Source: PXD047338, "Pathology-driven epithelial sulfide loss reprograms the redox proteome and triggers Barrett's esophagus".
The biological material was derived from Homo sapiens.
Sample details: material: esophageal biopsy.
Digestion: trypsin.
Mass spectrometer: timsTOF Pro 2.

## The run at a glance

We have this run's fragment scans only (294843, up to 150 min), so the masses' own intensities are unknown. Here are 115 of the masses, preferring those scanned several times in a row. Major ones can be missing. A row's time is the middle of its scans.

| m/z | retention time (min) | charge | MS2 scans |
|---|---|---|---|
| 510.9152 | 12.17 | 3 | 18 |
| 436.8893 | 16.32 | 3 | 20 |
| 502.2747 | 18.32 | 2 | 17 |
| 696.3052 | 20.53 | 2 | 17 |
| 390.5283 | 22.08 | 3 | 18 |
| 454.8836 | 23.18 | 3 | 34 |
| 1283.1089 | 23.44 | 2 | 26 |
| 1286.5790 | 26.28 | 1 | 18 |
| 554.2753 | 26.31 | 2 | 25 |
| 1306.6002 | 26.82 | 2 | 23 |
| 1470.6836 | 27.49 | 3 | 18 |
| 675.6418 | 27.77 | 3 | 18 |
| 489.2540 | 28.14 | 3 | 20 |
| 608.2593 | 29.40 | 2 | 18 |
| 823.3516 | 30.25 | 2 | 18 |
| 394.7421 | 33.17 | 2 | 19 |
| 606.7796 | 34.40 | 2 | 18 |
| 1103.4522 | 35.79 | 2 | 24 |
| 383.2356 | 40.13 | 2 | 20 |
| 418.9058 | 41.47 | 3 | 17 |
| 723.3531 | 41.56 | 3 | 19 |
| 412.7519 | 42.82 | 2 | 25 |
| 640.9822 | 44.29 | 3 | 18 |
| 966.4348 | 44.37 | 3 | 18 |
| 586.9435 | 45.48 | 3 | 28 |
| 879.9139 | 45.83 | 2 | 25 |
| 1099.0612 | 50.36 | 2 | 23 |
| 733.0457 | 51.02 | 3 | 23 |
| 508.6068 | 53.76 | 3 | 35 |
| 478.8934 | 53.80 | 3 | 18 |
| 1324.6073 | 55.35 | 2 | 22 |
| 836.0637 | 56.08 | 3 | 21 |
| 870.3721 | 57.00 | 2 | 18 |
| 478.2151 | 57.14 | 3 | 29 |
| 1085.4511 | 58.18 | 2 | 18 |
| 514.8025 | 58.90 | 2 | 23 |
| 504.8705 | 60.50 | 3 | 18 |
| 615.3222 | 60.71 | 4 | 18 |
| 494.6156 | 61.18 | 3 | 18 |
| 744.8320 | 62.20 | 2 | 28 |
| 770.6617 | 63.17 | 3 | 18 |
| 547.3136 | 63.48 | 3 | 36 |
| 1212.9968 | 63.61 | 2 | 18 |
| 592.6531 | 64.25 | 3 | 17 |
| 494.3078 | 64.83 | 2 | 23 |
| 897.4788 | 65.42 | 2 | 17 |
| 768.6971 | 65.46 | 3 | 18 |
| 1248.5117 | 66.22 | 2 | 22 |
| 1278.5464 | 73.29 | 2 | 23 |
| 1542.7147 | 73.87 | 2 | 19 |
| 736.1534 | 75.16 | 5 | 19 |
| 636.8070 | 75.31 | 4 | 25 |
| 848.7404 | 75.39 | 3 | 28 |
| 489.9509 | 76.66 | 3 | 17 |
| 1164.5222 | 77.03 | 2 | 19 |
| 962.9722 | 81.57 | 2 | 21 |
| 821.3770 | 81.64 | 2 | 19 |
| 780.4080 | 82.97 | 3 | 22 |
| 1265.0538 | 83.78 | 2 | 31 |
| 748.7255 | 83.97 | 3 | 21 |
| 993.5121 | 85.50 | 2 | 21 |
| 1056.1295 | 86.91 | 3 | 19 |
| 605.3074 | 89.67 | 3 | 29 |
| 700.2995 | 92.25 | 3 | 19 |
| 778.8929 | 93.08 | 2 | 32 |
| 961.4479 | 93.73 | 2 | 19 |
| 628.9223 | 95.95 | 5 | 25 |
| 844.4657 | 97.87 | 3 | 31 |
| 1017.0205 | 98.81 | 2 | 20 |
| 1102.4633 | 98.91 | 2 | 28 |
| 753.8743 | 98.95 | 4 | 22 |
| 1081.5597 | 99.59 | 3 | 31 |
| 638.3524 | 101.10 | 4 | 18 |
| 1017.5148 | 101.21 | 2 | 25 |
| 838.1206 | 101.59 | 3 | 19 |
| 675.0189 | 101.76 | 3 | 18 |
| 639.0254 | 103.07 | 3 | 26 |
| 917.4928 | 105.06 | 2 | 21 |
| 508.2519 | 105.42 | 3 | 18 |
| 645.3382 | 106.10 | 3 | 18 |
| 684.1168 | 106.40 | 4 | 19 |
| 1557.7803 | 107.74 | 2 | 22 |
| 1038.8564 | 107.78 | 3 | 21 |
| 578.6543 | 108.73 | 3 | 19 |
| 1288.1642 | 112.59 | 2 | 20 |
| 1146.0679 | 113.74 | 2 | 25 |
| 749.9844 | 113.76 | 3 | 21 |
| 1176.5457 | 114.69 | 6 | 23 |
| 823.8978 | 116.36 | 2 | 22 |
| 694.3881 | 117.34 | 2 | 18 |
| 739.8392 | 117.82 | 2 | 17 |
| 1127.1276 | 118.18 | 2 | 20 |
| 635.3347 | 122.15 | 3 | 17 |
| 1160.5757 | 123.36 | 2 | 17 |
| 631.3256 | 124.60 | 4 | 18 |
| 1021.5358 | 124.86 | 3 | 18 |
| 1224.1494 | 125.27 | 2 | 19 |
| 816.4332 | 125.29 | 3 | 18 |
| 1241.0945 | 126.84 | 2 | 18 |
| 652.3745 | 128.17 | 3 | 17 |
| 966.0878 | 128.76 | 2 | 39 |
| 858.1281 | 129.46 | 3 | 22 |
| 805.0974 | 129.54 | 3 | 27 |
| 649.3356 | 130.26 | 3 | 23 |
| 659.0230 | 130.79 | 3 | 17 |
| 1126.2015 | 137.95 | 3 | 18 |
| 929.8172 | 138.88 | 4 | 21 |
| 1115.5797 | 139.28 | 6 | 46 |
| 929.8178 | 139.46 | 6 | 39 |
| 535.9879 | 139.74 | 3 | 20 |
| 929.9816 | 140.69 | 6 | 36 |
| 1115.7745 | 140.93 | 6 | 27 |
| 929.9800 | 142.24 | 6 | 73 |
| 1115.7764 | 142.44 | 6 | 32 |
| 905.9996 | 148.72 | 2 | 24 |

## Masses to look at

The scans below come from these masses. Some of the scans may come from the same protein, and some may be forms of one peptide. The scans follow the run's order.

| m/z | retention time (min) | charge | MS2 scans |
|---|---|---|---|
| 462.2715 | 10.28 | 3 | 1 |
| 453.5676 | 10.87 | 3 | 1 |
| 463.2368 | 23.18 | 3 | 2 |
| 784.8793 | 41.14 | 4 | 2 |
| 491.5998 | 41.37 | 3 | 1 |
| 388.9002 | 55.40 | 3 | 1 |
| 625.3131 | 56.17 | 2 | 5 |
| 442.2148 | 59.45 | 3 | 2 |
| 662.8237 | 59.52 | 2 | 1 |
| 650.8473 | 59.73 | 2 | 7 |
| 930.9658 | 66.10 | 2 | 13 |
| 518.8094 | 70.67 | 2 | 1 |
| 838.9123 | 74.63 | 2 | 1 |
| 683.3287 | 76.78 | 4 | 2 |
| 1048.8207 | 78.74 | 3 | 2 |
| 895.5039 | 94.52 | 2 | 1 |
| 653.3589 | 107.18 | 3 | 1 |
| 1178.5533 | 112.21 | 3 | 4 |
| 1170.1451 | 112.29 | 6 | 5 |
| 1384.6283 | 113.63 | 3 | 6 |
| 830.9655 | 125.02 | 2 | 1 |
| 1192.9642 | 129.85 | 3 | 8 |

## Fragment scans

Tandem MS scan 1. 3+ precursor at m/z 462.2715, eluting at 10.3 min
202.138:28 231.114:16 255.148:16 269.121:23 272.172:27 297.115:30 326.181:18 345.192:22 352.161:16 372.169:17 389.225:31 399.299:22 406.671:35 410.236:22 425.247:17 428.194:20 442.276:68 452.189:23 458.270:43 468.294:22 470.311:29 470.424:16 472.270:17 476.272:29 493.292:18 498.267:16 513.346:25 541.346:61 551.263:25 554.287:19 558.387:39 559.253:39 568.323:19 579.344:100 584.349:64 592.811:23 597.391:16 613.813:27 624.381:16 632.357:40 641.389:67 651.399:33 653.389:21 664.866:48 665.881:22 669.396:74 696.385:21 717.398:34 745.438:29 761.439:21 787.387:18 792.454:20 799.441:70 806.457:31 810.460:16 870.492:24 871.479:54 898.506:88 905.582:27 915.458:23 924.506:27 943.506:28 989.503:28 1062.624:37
Fragment matches:
255.148 → y2-17
272.172 → y2
326.181 → y3-17
410.236 → y11^3
425.247 → y4-17
442.276 → y4
470.311 → b4
472.270 → b8^2
541.346 → b5
579.344 → y5
651.399 → b6-18
669.396 → b6
806.457 → b7
943.506 → b8
Best match: RTVIAQHHVAPR - 0.98
From: F-box only protein 50 (NCCRP1, Q6ZVX7)

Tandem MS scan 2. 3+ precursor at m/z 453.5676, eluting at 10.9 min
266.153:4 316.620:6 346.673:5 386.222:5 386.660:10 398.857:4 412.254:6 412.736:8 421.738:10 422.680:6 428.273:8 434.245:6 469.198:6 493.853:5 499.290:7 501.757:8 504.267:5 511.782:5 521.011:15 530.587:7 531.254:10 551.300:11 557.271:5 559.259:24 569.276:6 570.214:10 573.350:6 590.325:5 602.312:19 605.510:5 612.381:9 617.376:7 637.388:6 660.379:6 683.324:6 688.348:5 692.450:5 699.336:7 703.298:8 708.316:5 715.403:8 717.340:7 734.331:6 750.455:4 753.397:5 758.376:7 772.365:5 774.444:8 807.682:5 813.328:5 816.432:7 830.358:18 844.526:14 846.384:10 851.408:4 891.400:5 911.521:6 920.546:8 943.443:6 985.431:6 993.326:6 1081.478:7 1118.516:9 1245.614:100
Fragment matches:
266.153 → y4^2
501.757 → y8^2
559.259 → y9^2
602.312 → y5
699.336 → y6-18
717.340 → y6
846.384 → y7
943.443 → b8
1245.614 → y10
Best match: LKDREDADIQR - 0.99
From: General transcription factor 3C polypeptide 1 (GTF3C1, Q12789)

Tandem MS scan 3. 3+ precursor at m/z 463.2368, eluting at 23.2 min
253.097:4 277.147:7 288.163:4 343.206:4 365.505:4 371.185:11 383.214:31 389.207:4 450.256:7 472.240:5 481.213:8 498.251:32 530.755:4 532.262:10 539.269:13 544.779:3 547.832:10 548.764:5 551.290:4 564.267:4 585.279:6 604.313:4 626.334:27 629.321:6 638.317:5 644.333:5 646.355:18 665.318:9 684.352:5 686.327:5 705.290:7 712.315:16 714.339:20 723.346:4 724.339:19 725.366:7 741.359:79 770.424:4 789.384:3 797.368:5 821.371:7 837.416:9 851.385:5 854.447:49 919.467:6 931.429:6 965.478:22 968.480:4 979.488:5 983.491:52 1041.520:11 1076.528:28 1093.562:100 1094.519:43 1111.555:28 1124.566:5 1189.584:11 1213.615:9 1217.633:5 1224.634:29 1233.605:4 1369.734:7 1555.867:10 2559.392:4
Fragment matches:
371.185 → y6^2
383.214 → y3
472.240 → internal LDKD
481.213 → y4-17
604.313 → y10-17^2
626.334 → y5
629.321 → b5-18
723.346 → y6-18
724.339 → y6-17
741.359 → y6
837.416 → y7-17
854.447 → y7
965.478 → y8-18
983.491 → y8
1094.519 → y9-17
1111.555 → y9
1224.634 → y10
Best match: YLQELDKDHAR - 0.99
From: 3-galactosyl-N-acetylglucosaminide 4-alpha-L-fucosyltransferase FUT3 (FUT3, P21217) (or a close relative)

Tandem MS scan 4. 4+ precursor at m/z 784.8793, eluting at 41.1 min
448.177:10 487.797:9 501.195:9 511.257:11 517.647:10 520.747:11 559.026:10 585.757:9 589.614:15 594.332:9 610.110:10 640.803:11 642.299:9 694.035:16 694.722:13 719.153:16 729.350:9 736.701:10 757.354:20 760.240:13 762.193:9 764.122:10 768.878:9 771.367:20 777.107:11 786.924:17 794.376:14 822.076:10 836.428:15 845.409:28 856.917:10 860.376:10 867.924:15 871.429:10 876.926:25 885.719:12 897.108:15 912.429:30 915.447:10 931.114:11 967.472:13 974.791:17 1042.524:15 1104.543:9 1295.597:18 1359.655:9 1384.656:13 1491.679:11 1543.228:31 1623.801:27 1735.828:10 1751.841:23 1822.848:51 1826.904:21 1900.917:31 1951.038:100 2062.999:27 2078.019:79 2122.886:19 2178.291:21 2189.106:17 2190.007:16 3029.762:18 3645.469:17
Fragment matches:
594.332 → y10^2
768.878 → y13^2
845.409 → y7
867.924 → y15-17^2
912.429 → b9-18
967.472 → y17-17^2
1623.801 → y14
1751.841 → y15
2189.106 → y19-18
2190.007 → y19-17
Best match: NTNTINNGTQQQAQSM(+15.99)TTTIKPGDDWKK - 0.60; alternatively anything else - 0.40
From: Probable ATP-dependent RNA helicase DDX6 (DDX6, P26196), if the peptide is right

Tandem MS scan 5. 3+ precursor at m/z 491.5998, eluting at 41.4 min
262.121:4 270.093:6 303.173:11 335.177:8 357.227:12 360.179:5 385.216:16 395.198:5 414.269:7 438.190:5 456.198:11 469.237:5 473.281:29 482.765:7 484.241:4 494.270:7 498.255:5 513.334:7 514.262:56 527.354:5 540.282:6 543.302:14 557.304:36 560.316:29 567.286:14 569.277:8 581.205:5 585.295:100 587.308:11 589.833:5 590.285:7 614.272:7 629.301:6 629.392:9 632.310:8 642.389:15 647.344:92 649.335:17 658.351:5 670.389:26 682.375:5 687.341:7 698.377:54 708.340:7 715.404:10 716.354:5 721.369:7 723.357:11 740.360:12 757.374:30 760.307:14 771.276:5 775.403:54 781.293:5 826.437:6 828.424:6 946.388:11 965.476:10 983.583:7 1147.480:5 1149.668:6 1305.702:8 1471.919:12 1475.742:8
Fragment matches:
303.173 → y2
357.227 → a3
385.216 → b3
473.281 → y4
514.262 → b4
557.304 → a5
560.316 → y5
567.286 → b5-18
585.295 → b5
647.344 → y6
670.389 → a6
698.377 → b6
775.403 → y7
826.437 → b7
Best match: RDLEALQSSGLQR - 0.99
From: Prominin-2 (PROM2, Q8N271)

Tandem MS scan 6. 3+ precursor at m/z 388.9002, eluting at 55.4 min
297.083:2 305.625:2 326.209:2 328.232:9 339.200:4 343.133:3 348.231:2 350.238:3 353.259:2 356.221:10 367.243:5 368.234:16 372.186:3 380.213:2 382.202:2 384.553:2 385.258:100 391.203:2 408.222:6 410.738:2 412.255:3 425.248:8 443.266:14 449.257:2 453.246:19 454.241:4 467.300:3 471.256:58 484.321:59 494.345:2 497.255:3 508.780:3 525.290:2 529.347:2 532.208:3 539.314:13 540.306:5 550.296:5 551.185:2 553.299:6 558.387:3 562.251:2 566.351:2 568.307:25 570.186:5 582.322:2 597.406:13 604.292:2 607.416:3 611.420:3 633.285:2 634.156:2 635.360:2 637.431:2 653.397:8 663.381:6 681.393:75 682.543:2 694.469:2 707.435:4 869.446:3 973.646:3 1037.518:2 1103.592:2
Fragment matches:
339.200 → b4-17
367.243 → y3-18
368.234 → y3-17
385.258 → y3
453.246 → b5-18
467.300 → y4-17
471.256 → b5
484.321 → y4
550.296 → b6-18
568.307 → b6
597.406 → y5
653.397 → a7
663.381 → b7-18
681.393 → b7
694.469 → y6
Best match: KAGVDPLVPLR - 0.90
From: N-acetyl-D-glucosamine kinase (NAGK, Q9UJ70)

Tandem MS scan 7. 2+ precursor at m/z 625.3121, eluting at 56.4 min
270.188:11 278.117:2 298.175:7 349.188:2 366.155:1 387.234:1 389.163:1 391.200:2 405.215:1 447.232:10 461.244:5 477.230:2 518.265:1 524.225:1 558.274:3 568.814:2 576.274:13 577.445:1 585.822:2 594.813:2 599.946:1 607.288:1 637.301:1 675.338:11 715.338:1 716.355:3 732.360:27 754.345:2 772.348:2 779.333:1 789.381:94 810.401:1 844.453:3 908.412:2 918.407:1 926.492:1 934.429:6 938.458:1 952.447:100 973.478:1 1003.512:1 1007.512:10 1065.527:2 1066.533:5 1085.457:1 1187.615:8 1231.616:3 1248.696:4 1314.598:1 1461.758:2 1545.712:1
Fragment matches:
298.175 → b3
405.215 → internal AIYG
447.232 → y5
461.244 → b4
518.265 → b5
576.274 → y6
675.338 → y7
715.338 → y8-17
732.360 → y8
772.348 → y9-17
789.381 → y9
934.429 → y10-18
952.447 → y10
1065.527 → y11
Best match: (+42.01)-AAIYGGVEGGGTR - 0.99
From: N-acetyl-D-glucosamine kinase (NAGK, Q9UJ70)

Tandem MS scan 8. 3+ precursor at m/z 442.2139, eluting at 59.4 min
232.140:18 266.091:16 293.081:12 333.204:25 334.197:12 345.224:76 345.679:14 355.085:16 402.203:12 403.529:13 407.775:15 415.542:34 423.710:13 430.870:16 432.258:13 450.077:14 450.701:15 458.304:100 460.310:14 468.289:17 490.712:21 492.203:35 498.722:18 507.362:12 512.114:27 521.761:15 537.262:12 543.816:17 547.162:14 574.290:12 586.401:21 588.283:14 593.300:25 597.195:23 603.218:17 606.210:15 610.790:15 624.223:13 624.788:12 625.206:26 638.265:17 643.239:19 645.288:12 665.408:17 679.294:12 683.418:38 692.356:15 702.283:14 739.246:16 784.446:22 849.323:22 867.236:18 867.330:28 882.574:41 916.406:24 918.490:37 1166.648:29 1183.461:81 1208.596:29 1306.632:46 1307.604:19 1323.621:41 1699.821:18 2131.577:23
Fragment matches:
232.140 → y2
345.224 → y3
355.085 → a3
458.304 → y4
490.712 → b8^2
512.114 → b4
586.401 → y5
625.206 → b5
683.418 → y6-17
739.246 → b6
849.323 → b7-18
867.330 → b7
Best match: NDEELNKLLGR with an aluminium ion in place of three protons (+23.958 Da); the site is not settled - 0.90
From: Histone H2A type 1-B/E (H2AC4, P04908) (or a close relative)

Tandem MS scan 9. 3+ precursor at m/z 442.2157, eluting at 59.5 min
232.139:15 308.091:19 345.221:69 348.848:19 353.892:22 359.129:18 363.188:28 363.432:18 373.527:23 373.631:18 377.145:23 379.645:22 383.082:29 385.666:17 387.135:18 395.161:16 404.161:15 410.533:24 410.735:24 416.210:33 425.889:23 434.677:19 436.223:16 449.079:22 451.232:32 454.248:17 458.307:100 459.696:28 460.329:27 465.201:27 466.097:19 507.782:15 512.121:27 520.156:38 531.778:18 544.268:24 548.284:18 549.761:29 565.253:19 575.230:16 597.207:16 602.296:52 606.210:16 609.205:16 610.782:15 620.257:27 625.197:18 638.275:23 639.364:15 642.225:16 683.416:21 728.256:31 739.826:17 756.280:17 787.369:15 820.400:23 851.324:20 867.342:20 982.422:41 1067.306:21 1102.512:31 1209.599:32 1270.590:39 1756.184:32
Same precursor as scan 8 and at about the same time. A modification may sit on another residue here, which would move the fragments between the two sites. Shared peaks include that scan's b4, b5, b7, y2, y3 and y4.
Fragment matches:
232.139 → y2
345.221 → y3
383.082 → b3
436.223 → precursor-18^3
458.307 → y4
512.121 → b4
548.284 → y9^2
597.207 → a5
625.197 → b5
683.416 → y6-17
867.342 → b7
Best match: NDEELNKLLGR and an aluminium ion in place of three protons (+23.958 Da), position not fixed by the fragments - 0.90
From: Histone H2A type 1-B/E (H2AC4, P04908) (or a close relative)

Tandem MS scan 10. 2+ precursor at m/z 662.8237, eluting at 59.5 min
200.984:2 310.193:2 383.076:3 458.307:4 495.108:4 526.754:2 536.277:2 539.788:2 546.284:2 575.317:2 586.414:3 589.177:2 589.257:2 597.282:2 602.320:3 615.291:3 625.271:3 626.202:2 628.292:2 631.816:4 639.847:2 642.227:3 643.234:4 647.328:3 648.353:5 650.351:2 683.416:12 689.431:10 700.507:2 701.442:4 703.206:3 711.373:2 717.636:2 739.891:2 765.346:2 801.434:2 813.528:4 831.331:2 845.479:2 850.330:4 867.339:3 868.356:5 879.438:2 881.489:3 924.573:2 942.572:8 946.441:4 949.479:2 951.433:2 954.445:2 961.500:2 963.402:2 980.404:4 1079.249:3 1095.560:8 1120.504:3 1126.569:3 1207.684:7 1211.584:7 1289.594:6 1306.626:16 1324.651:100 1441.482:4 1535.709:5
Same neutral mass as scan 9, in a different charge state and at about the same time. Shared peaks include that scan's b3, b7 and y4.
Fragment matches:
383.076 → b3
458.307 → y4
683.416 → y6-17
813.528 → y7
867.339 → b7
942.572 → y8
963.402 → b8-17
1095.560 → y9
Best match: NDEELNKLLGR with an aluminium ion in place of three protons (+23.958 Da); the site is not settled - 0.90
From: Histone H2A type 1-B/E (H2AC4, P04908) (or a close relative)

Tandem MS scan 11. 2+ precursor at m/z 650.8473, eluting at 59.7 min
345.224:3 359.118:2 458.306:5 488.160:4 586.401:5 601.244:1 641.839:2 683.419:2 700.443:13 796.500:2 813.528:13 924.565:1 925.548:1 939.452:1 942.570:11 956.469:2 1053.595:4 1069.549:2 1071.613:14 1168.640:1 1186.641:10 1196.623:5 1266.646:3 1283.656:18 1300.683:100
Against scan 8, this peptide measures about 23.94 Da lighter. Shared peaks include scan 8's y3, y4 and y5.
Fragment matches:
345.224 → y3
359.118 → b3
458.306 → y4
488.160 → b4
586.401 → y5
601.244 → b5
641.839 → precursor-18^2
683.419 → y6-17
700.443 → y6
796.500 → y7-17
813.528 → y7
924.565 → y8-18
925.548 → y8-17
942.570 → y8
956.469 → b8
1053.595 → y9-18
1069.549 → b9
1071.613 → y9
1168.640 → y10-18
1186.641 → y10
1300.683 → precursor
Best match: NDEELNKLLGR - 0.99
From: Histone H2A type 1-B/E (H2AC4, P04908) (or a close relative)

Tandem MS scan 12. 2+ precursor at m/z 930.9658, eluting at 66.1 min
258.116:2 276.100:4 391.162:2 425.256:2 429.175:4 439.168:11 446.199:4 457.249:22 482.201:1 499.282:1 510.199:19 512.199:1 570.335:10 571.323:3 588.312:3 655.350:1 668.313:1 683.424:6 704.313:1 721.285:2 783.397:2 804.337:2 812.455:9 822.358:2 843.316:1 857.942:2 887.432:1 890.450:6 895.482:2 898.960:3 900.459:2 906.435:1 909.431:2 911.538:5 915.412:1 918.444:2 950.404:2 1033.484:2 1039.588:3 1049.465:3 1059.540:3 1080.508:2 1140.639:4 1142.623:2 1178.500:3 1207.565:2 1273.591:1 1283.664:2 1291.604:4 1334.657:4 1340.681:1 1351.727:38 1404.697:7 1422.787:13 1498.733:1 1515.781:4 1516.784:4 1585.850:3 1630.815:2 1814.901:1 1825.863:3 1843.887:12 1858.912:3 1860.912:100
Fragment matches:
918.444 → y7
Best match: AGEGKRNQTTEMRPER isolated at M+1 - 0.25; alternatively TENPVIM(+15.99)GLSSQN(+0.98)GQLR - 0.15; alternatively anything else - 0.60

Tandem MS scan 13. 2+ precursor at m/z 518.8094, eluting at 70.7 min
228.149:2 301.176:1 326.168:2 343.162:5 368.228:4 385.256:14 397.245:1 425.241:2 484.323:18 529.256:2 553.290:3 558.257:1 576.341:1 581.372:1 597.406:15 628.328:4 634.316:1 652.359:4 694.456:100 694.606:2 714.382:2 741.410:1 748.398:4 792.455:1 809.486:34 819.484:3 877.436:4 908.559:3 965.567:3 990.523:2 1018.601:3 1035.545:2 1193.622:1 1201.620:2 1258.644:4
Against scan 6, the neutral mass is about 128.07 Da lighter. Shared peaks include that scan's y3, y4, y5 and y6.
Fragment matches:
326.168 → internal DPL
343.162 → b4
368.228 → y3-17
385.256 → y3
425.241 → internal VDPL
484.323 → y4
553.290 → b6
597.406 → y5
652.359 → b7
694.456 → y6
792.455 → y7-17
809.486 → y7
908.559 → y8
965.567 → y9
Best match: AGVDPLVPLR - 0.99
From: N-acetyl-D-glucosamine kinase (NAGK, Q9UJ70)

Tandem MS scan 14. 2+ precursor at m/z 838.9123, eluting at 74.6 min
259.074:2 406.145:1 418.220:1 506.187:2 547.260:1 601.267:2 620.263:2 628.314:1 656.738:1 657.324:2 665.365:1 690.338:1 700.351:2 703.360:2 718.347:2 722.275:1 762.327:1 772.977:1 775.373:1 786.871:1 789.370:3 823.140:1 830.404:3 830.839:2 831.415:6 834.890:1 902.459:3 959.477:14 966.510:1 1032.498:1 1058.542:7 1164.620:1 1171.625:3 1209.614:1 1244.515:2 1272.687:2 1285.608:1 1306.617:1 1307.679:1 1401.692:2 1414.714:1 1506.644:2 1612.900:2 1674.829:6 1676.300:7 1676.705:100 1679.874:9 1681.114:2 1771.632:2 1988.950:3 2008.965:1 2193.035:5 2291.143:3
Fragment matches:
259.074 → b2-17
506.187 → b4
601.267 → b5-18
718.347 → b6
775.373 → b7
789.370 → y6
830.404 → precursor-17^2
902.459 → y7
959.477 → y8
1058.542 → y9
1171.625 → y10
1272.687 → y11
Best match: M(+15.99)QETLVGLELENER - 0.90
From: Mitotic spindle assembly checkpoint protein MAD1 (MAD1L1, Q9Y6D9)

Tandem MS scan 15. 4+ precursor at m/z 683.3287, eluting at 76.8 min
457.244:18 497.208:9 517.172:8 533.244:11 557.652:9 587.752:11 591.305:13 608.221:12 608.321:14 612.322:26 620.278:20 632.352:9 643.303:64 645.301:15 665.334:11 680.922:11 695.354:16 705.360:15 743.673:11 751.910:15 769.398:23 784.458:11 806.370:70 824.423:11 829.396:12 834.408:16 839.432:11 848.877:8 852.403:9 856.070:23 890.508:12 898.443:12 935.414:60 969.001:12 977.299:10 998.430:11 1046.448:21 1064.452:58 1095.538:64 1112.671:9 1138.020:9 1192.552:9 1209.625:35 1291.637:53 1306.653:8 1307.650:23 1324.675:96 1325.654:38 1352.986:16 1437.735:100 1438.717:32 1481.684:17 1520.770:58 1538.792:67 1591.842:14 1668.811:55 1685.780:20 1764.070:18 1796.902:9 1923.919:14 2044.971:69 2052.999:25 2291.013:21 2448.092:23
Fragment matches:
457.244 → y3
587.752 → y9-18^2
643.303 → y5
806.370 → y6
834.408 → y20^3
898.443 → b15^2
935.414 → y7
1046.448 → y8-18
1064.452 → y8
1209.625 → b10
1306.653 → b11-18
1307.650 → b11-17
1324.675 → b11
1437.735 → b12
1520.770 → b13-18
1538.792 → b13
2291.013 → y18
Best match: TKPIWTRNPDDITQEEYGEFYK - 0.99
From: Heat shock protein HSP 90-beta (HSP90AB1, P08238)

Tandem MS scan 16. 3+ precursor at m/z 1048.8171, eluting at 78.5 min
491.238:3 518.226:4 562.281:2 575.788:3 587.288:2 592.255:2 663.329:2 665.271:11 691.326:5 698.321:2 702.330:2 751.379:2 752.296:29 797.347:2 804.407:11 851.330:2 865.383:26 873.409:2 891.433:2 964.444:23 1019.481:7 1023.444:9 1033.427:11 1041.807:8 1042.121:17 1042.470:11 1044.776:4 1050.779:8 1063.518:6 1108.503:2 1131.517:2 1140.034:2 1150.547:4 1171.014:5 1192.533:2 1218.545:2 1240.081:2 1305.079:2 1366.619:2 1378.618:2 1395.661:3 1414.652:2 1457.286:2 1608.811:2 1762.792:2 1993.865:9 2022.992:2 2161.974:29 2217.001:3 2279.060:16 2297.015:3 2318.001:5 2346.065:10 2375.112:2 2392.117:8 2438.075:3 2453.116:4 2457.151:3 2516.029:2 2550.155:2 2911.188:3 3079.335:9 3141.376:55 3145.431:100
Fragment matches: -
Best match: unknown

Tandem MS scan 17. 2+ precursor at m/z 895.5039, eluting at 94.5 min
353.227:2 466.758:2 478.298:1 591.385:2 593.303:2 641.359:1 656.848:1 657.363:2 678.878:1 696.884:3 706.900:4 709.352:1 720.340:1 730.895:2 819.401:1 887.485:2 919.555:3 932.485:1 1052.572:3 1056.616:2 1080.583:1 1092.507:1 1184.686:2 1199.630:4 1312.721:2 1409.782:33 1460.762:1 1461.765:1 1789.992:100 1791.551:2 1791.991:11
Fragment matches:
478.298 → b5
656.848 → y13^2
696.884 → y14-17^2
1312.721 → y13
1409.782 → y14
Best match: LGLPPVPDNADLSGLAIK - 0.60; alternatively anything else - 0.40
From: Gamma-tubulin complex component 6 (TUBGCP6, Q96RT7), if the peptide is right

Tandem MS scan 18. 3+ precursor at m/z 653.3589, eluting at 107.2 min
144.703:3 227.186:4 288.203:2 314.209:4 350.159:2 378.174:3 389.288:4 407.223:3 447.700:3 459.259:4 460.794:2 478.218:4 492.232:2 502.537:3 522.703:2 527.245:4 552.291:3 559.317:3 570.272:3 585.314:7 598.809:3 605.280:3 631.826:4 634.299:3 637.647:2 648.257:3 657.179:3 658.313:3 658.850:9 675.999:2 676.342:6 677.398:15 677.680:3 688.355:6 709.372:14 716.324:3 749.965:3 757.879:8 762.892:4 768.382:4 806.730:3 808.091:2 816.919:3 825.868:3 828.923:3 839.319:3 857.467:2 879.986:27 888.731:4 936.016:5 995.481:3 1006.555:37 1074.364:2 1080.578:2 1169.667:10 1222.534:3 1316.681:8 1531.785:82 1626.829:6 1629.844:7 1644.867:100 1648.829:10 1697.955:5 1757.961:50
Fragment matches:
288.203 → y2
314.209 → b3
585.314 → y9^2
658.850 → y10^2
677.398 → y5
709.372 → y11^2
757.879 → y12-17^2
936.016 → y15^2
1006.555 → y8
1316.681 → y10
1531.785 → y12
1644.867 → y13
1757.961 → y14
Best match: SLIINTFYSNKEIFLR - 0.99
From: Heat shock protein HSP 90-beta (HSP90AB1, P08238) (or a close relative)

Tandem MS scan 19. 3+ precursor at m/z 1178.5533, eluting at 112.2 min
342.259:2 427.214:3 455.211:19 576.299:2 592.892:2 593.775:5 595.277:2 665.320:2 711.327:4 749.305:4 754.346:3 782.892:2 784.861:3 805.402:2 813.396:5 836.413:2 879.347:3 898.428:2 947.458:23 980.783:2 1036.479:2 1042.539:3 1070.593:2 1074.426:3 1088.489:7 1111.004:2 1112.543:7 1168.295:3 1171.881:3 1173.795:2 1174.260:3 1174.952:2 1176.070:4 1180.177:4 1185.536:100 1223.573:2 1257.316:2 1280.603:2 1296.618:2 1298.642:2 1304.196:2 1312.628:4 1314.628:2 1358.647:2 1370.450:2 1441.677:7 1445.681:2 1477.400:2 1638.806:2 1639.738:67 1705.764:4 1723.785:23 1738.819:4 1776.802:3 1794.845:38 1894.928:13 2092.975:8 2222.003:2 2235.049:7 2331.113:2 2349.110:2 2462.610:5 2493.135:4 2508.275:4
Fragment matches:
749.305 → y7
813.396 → b8
1088.489 → y10
1112.543 → b11
1185.536 → y11
1280.603 → y12-18
1296.618 → y25^2
1298.642 → y12
1312.628 → b13
1441.677 → b14
1639.738 → y15
1738.819 → y16
1894.928 → b19
2092.975 → y20
2222.003 → y21
2331.113 → b23-18
2349.110 → b23
2493.135 → y24
Best match: LGLGIDEDEVAAEEPN(+0.98)AAVPDEIPPLEGDEDASR - 0.50; alternatively LGLGIDEDEVAAEEPNAAVPDEIPPLEGDEDASR isolated at M+1 - 0.30; alternatively anything else - 0.20
From: Heat shock protein HSP 90-beta (HSP90AB1, P08238)

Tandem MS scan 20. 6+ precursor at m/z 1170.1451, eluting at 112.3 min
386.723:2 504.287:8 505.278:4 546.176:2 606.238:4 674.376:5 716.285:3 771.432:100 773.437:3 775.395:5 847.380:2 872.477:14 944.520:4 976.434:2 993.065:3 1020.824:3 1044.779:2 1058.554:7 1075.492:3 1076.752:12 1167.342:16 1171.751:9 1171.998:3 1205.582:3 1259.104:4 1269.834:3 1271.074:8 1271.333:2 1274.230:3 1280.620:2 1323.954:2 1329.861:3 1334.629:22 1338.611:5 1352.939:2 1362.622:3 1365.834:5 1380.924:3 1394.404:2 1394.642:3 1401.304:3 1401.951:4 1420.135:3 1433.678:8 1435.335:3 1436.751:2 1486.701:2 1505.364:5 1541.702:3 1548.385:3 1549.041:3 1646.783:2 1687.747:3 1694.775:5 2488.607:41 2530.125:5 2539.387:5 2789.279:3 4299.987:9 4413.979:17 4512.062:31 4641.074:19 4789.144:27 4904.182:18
Fragment matches: -
Best match: none found

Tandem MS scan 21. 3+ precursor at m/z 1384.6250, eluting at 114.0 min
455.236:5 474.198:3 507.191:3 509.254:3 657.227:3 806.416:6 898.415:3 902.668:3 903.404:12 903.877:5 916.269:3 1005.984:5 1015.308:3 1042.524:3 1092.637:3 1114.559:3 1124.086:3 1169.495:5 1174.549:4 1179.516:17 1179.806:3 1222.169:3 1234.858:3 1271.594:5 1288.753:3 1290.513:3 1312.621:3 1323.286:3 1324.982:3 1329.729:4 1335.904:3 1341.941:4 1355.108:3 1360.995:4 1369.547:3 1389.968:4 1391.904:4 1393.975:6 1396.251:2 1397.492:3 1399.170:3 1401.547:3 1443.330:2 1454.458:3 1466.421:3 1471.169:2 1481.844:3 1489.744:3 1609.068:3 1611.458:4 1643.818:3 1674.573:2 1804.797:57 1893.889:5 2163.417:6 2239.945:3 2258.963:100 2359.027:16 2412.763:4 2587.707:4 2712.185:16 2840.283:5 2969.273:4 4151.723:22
Fragment matches:
1179.516 → y21^2
1312.621 → b13
1893.889 → b19
2258.963 → y20
2969.273 → y27
Best match: LGLGIDEDEVAAEEPNAAVPDEIPPLEGDEDASRM(+15.99)EEVD - 0.60; alternatively anything else - 0.40
From: Heat shock protein HSP 90-beta (HSP90AB1, P08238), if the peptide is right

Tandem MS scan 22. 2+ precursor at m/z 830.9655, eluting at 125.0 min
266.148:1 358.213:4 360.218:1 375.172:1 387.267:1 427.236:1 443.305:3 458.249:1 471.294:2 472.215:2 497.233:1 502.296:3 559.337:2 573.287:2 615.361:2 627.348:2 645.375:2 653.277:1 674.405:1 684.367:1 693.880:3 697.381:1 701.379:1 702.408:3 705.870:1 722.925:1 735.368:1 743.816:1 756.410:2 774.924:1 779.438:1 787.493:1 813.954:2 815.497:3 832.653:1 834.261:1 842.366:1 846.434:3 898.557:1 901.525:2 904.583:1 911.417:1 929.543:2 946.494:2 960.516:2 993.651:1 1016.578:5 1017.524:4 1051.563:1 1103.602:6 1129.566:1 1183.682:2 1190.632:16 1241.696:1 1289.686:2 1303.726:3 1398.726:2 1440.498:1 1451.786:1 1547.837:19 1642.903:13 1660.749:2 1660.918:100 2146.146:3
Fragment matches:
358.213 → b3
387.267 → y3
471.294 → b4
502.296 → y4
627.348 → b6-18
702.408 → y6
815.497 → y7
846.434 → b8
929.543 → y8
1016.578 → y9
1103.602 → y10
1190.632 → y11
1303.726 → y12
1547.837 → y14
1660.918 → precursor
Best match: LPFLSSSNLSLDVLR - 0.99
From: Proteasome maturation protein (POMP, Q9Y244)

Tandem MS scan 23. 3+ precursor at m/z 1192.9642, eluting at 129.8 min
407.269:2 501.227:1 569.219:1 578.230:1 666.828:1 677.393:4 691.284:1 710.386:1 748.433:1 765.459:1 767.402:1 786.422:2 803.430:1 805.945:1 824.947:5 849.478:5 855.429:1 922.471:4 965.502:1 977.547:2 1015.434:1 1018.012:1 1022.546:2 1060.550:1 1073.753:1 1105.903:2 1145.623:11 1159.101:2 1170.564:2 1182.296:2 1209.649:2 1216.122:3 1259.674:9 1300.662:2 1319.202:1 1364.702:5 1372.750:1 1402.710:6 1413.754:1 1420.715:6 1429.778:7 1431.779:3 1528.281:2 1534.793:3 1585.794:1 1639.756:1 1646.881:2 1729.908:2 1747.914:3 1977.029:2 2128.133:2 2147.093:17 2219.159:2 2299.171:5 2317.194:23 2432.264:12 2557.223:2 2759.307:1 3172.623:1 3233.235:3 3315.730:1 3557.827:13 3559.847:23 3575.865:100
Fragment matches:
407.269 → y3
666.828 → b13-17^2
677.393 → y6
748.433 → y7
767.402 → b15^2
849.478 → y8
922.471 → b8
965.502 → y19^2
977.547 → y9
1145.623 → y11
1159.101 → b23^2
1216.122 → b24^2
1259.674 → y12
1319.202 → y27-17^2
1372.750 → y13
1402.710 → b14-18
1420.715 → b14
1429.778 → y14
1646.881 → b16
1729.908 → b17-18
1747.914 → b17
1977.029 → b19
2147.093 → b21
2299.171 → b23-18
2317.194 → b23
3575.865 → precursor
Best match: FAAEEFKVPAATSAIITNDGIGINPAQTAGNVFLK isolated at M+1 - 0.85; alternatively anything else - 0.15
From: Ubiquitin-fold modifier 1 (UFM1, P61960)

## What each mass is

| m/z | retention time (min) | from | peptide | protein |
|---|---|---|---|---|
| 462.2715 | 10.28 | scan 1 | RTVIAQHHVAPR | NCCRP1 |
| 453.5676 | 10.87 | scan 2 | LKDREDADIQR | GTF3C1 |
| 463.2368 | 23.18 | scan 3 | YLQELDKDHAR | FUT3 (or a close relative) |
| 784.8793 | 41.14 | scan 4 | NTNTINNGTQQQAQSM(+15.99)TTTIKPGDDWKK (uncertain) | DDX6, if the peptide is right |
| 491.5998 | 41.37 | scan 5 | RDLEALQSSGLQR | PROM2 |
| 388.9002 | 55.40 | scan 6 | KAGVDPLVPLR | NAGK |
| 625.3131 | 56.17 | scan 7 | (+42.01)-AAIYGGVEGGGTR | NAGK |
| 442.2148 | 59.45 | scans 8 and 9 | NDEELNKLLGR with an aluminium ion in place of three protons (+23.958 Da); the site is not settled | H2AC4 (or a close relative) |
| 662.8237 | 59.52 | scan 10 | NDEELNKLLGR + an aluminium ion in place of three protons (+23.958 Da) (site open) | H2AC4 (or a close relative) |
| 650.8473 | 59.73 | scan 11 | NDEELNKLLGR | H2AC4 (or a close relative) |
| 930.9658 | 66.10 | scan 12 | AGEGKRNQTTEMRPER isolated at M+1 (only a guess) | - |
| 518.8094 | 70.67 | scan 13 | AGVDPLVPLR | NAGK |
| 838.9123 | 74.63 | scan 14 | M(+15.99)QETLVGLELENER | MAD1L1 |
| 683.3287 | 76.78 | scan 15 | TKPIWTRNPDDITQEEYGEFYK | HSP90AB1 |
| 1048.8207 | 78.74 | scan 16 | unknown | - |
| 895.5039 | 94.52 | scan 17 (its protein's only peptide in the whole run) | LGLPPVPDNADLSGLAIK (uncertain) | TUBGCP6, if the peptide is right (rests on one peptide) |
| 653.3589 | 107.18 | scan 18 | SLIINTFYSNKEIFLR | HSP90AB1 (or a close relative) |
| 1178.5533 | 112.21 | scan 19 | LGLGIDEDEVAAEEPN(+0.98)AAVPDEIPPLEGDEDASR (uncertain) | HSP90AB1 |
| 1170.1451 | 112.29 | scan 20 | unknown | - |
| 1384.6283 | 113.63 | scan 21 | LGLGIDEDEVAAEEPNAAVPDEIPPLEGDEDASRM(+15.99)EEVD (uncertain) | HSP90AB1, if the peptide is right |
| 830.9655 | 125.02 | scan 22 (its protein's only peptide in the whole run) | LPFLSSSNLSLDVLR | POMP (rests on one peptide) |
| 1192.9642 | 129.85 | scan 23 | FAAEEFKVPAATSAIITNDGIGINPAQTAGNVFLK isolated at M+1 | UFM1 |

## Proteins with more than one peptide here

- Scans 6, 7 and 13: 3 peptides of N-acetyl-D-glucosamine kinase (NAGK, Q9UJ70). These scans cover residues 2-14 and 59-69 of its 344 residues.
- Scans 15, 18 and 19: 3 peptides of Heat shock protein HSP 90-beta (HSP90AB1, P08238). These scans cover residues 26-41, 285-306 and 686-719 of its 724 residues. 1 of the peptides could also come from a close relative. Scan 21 may belong here too.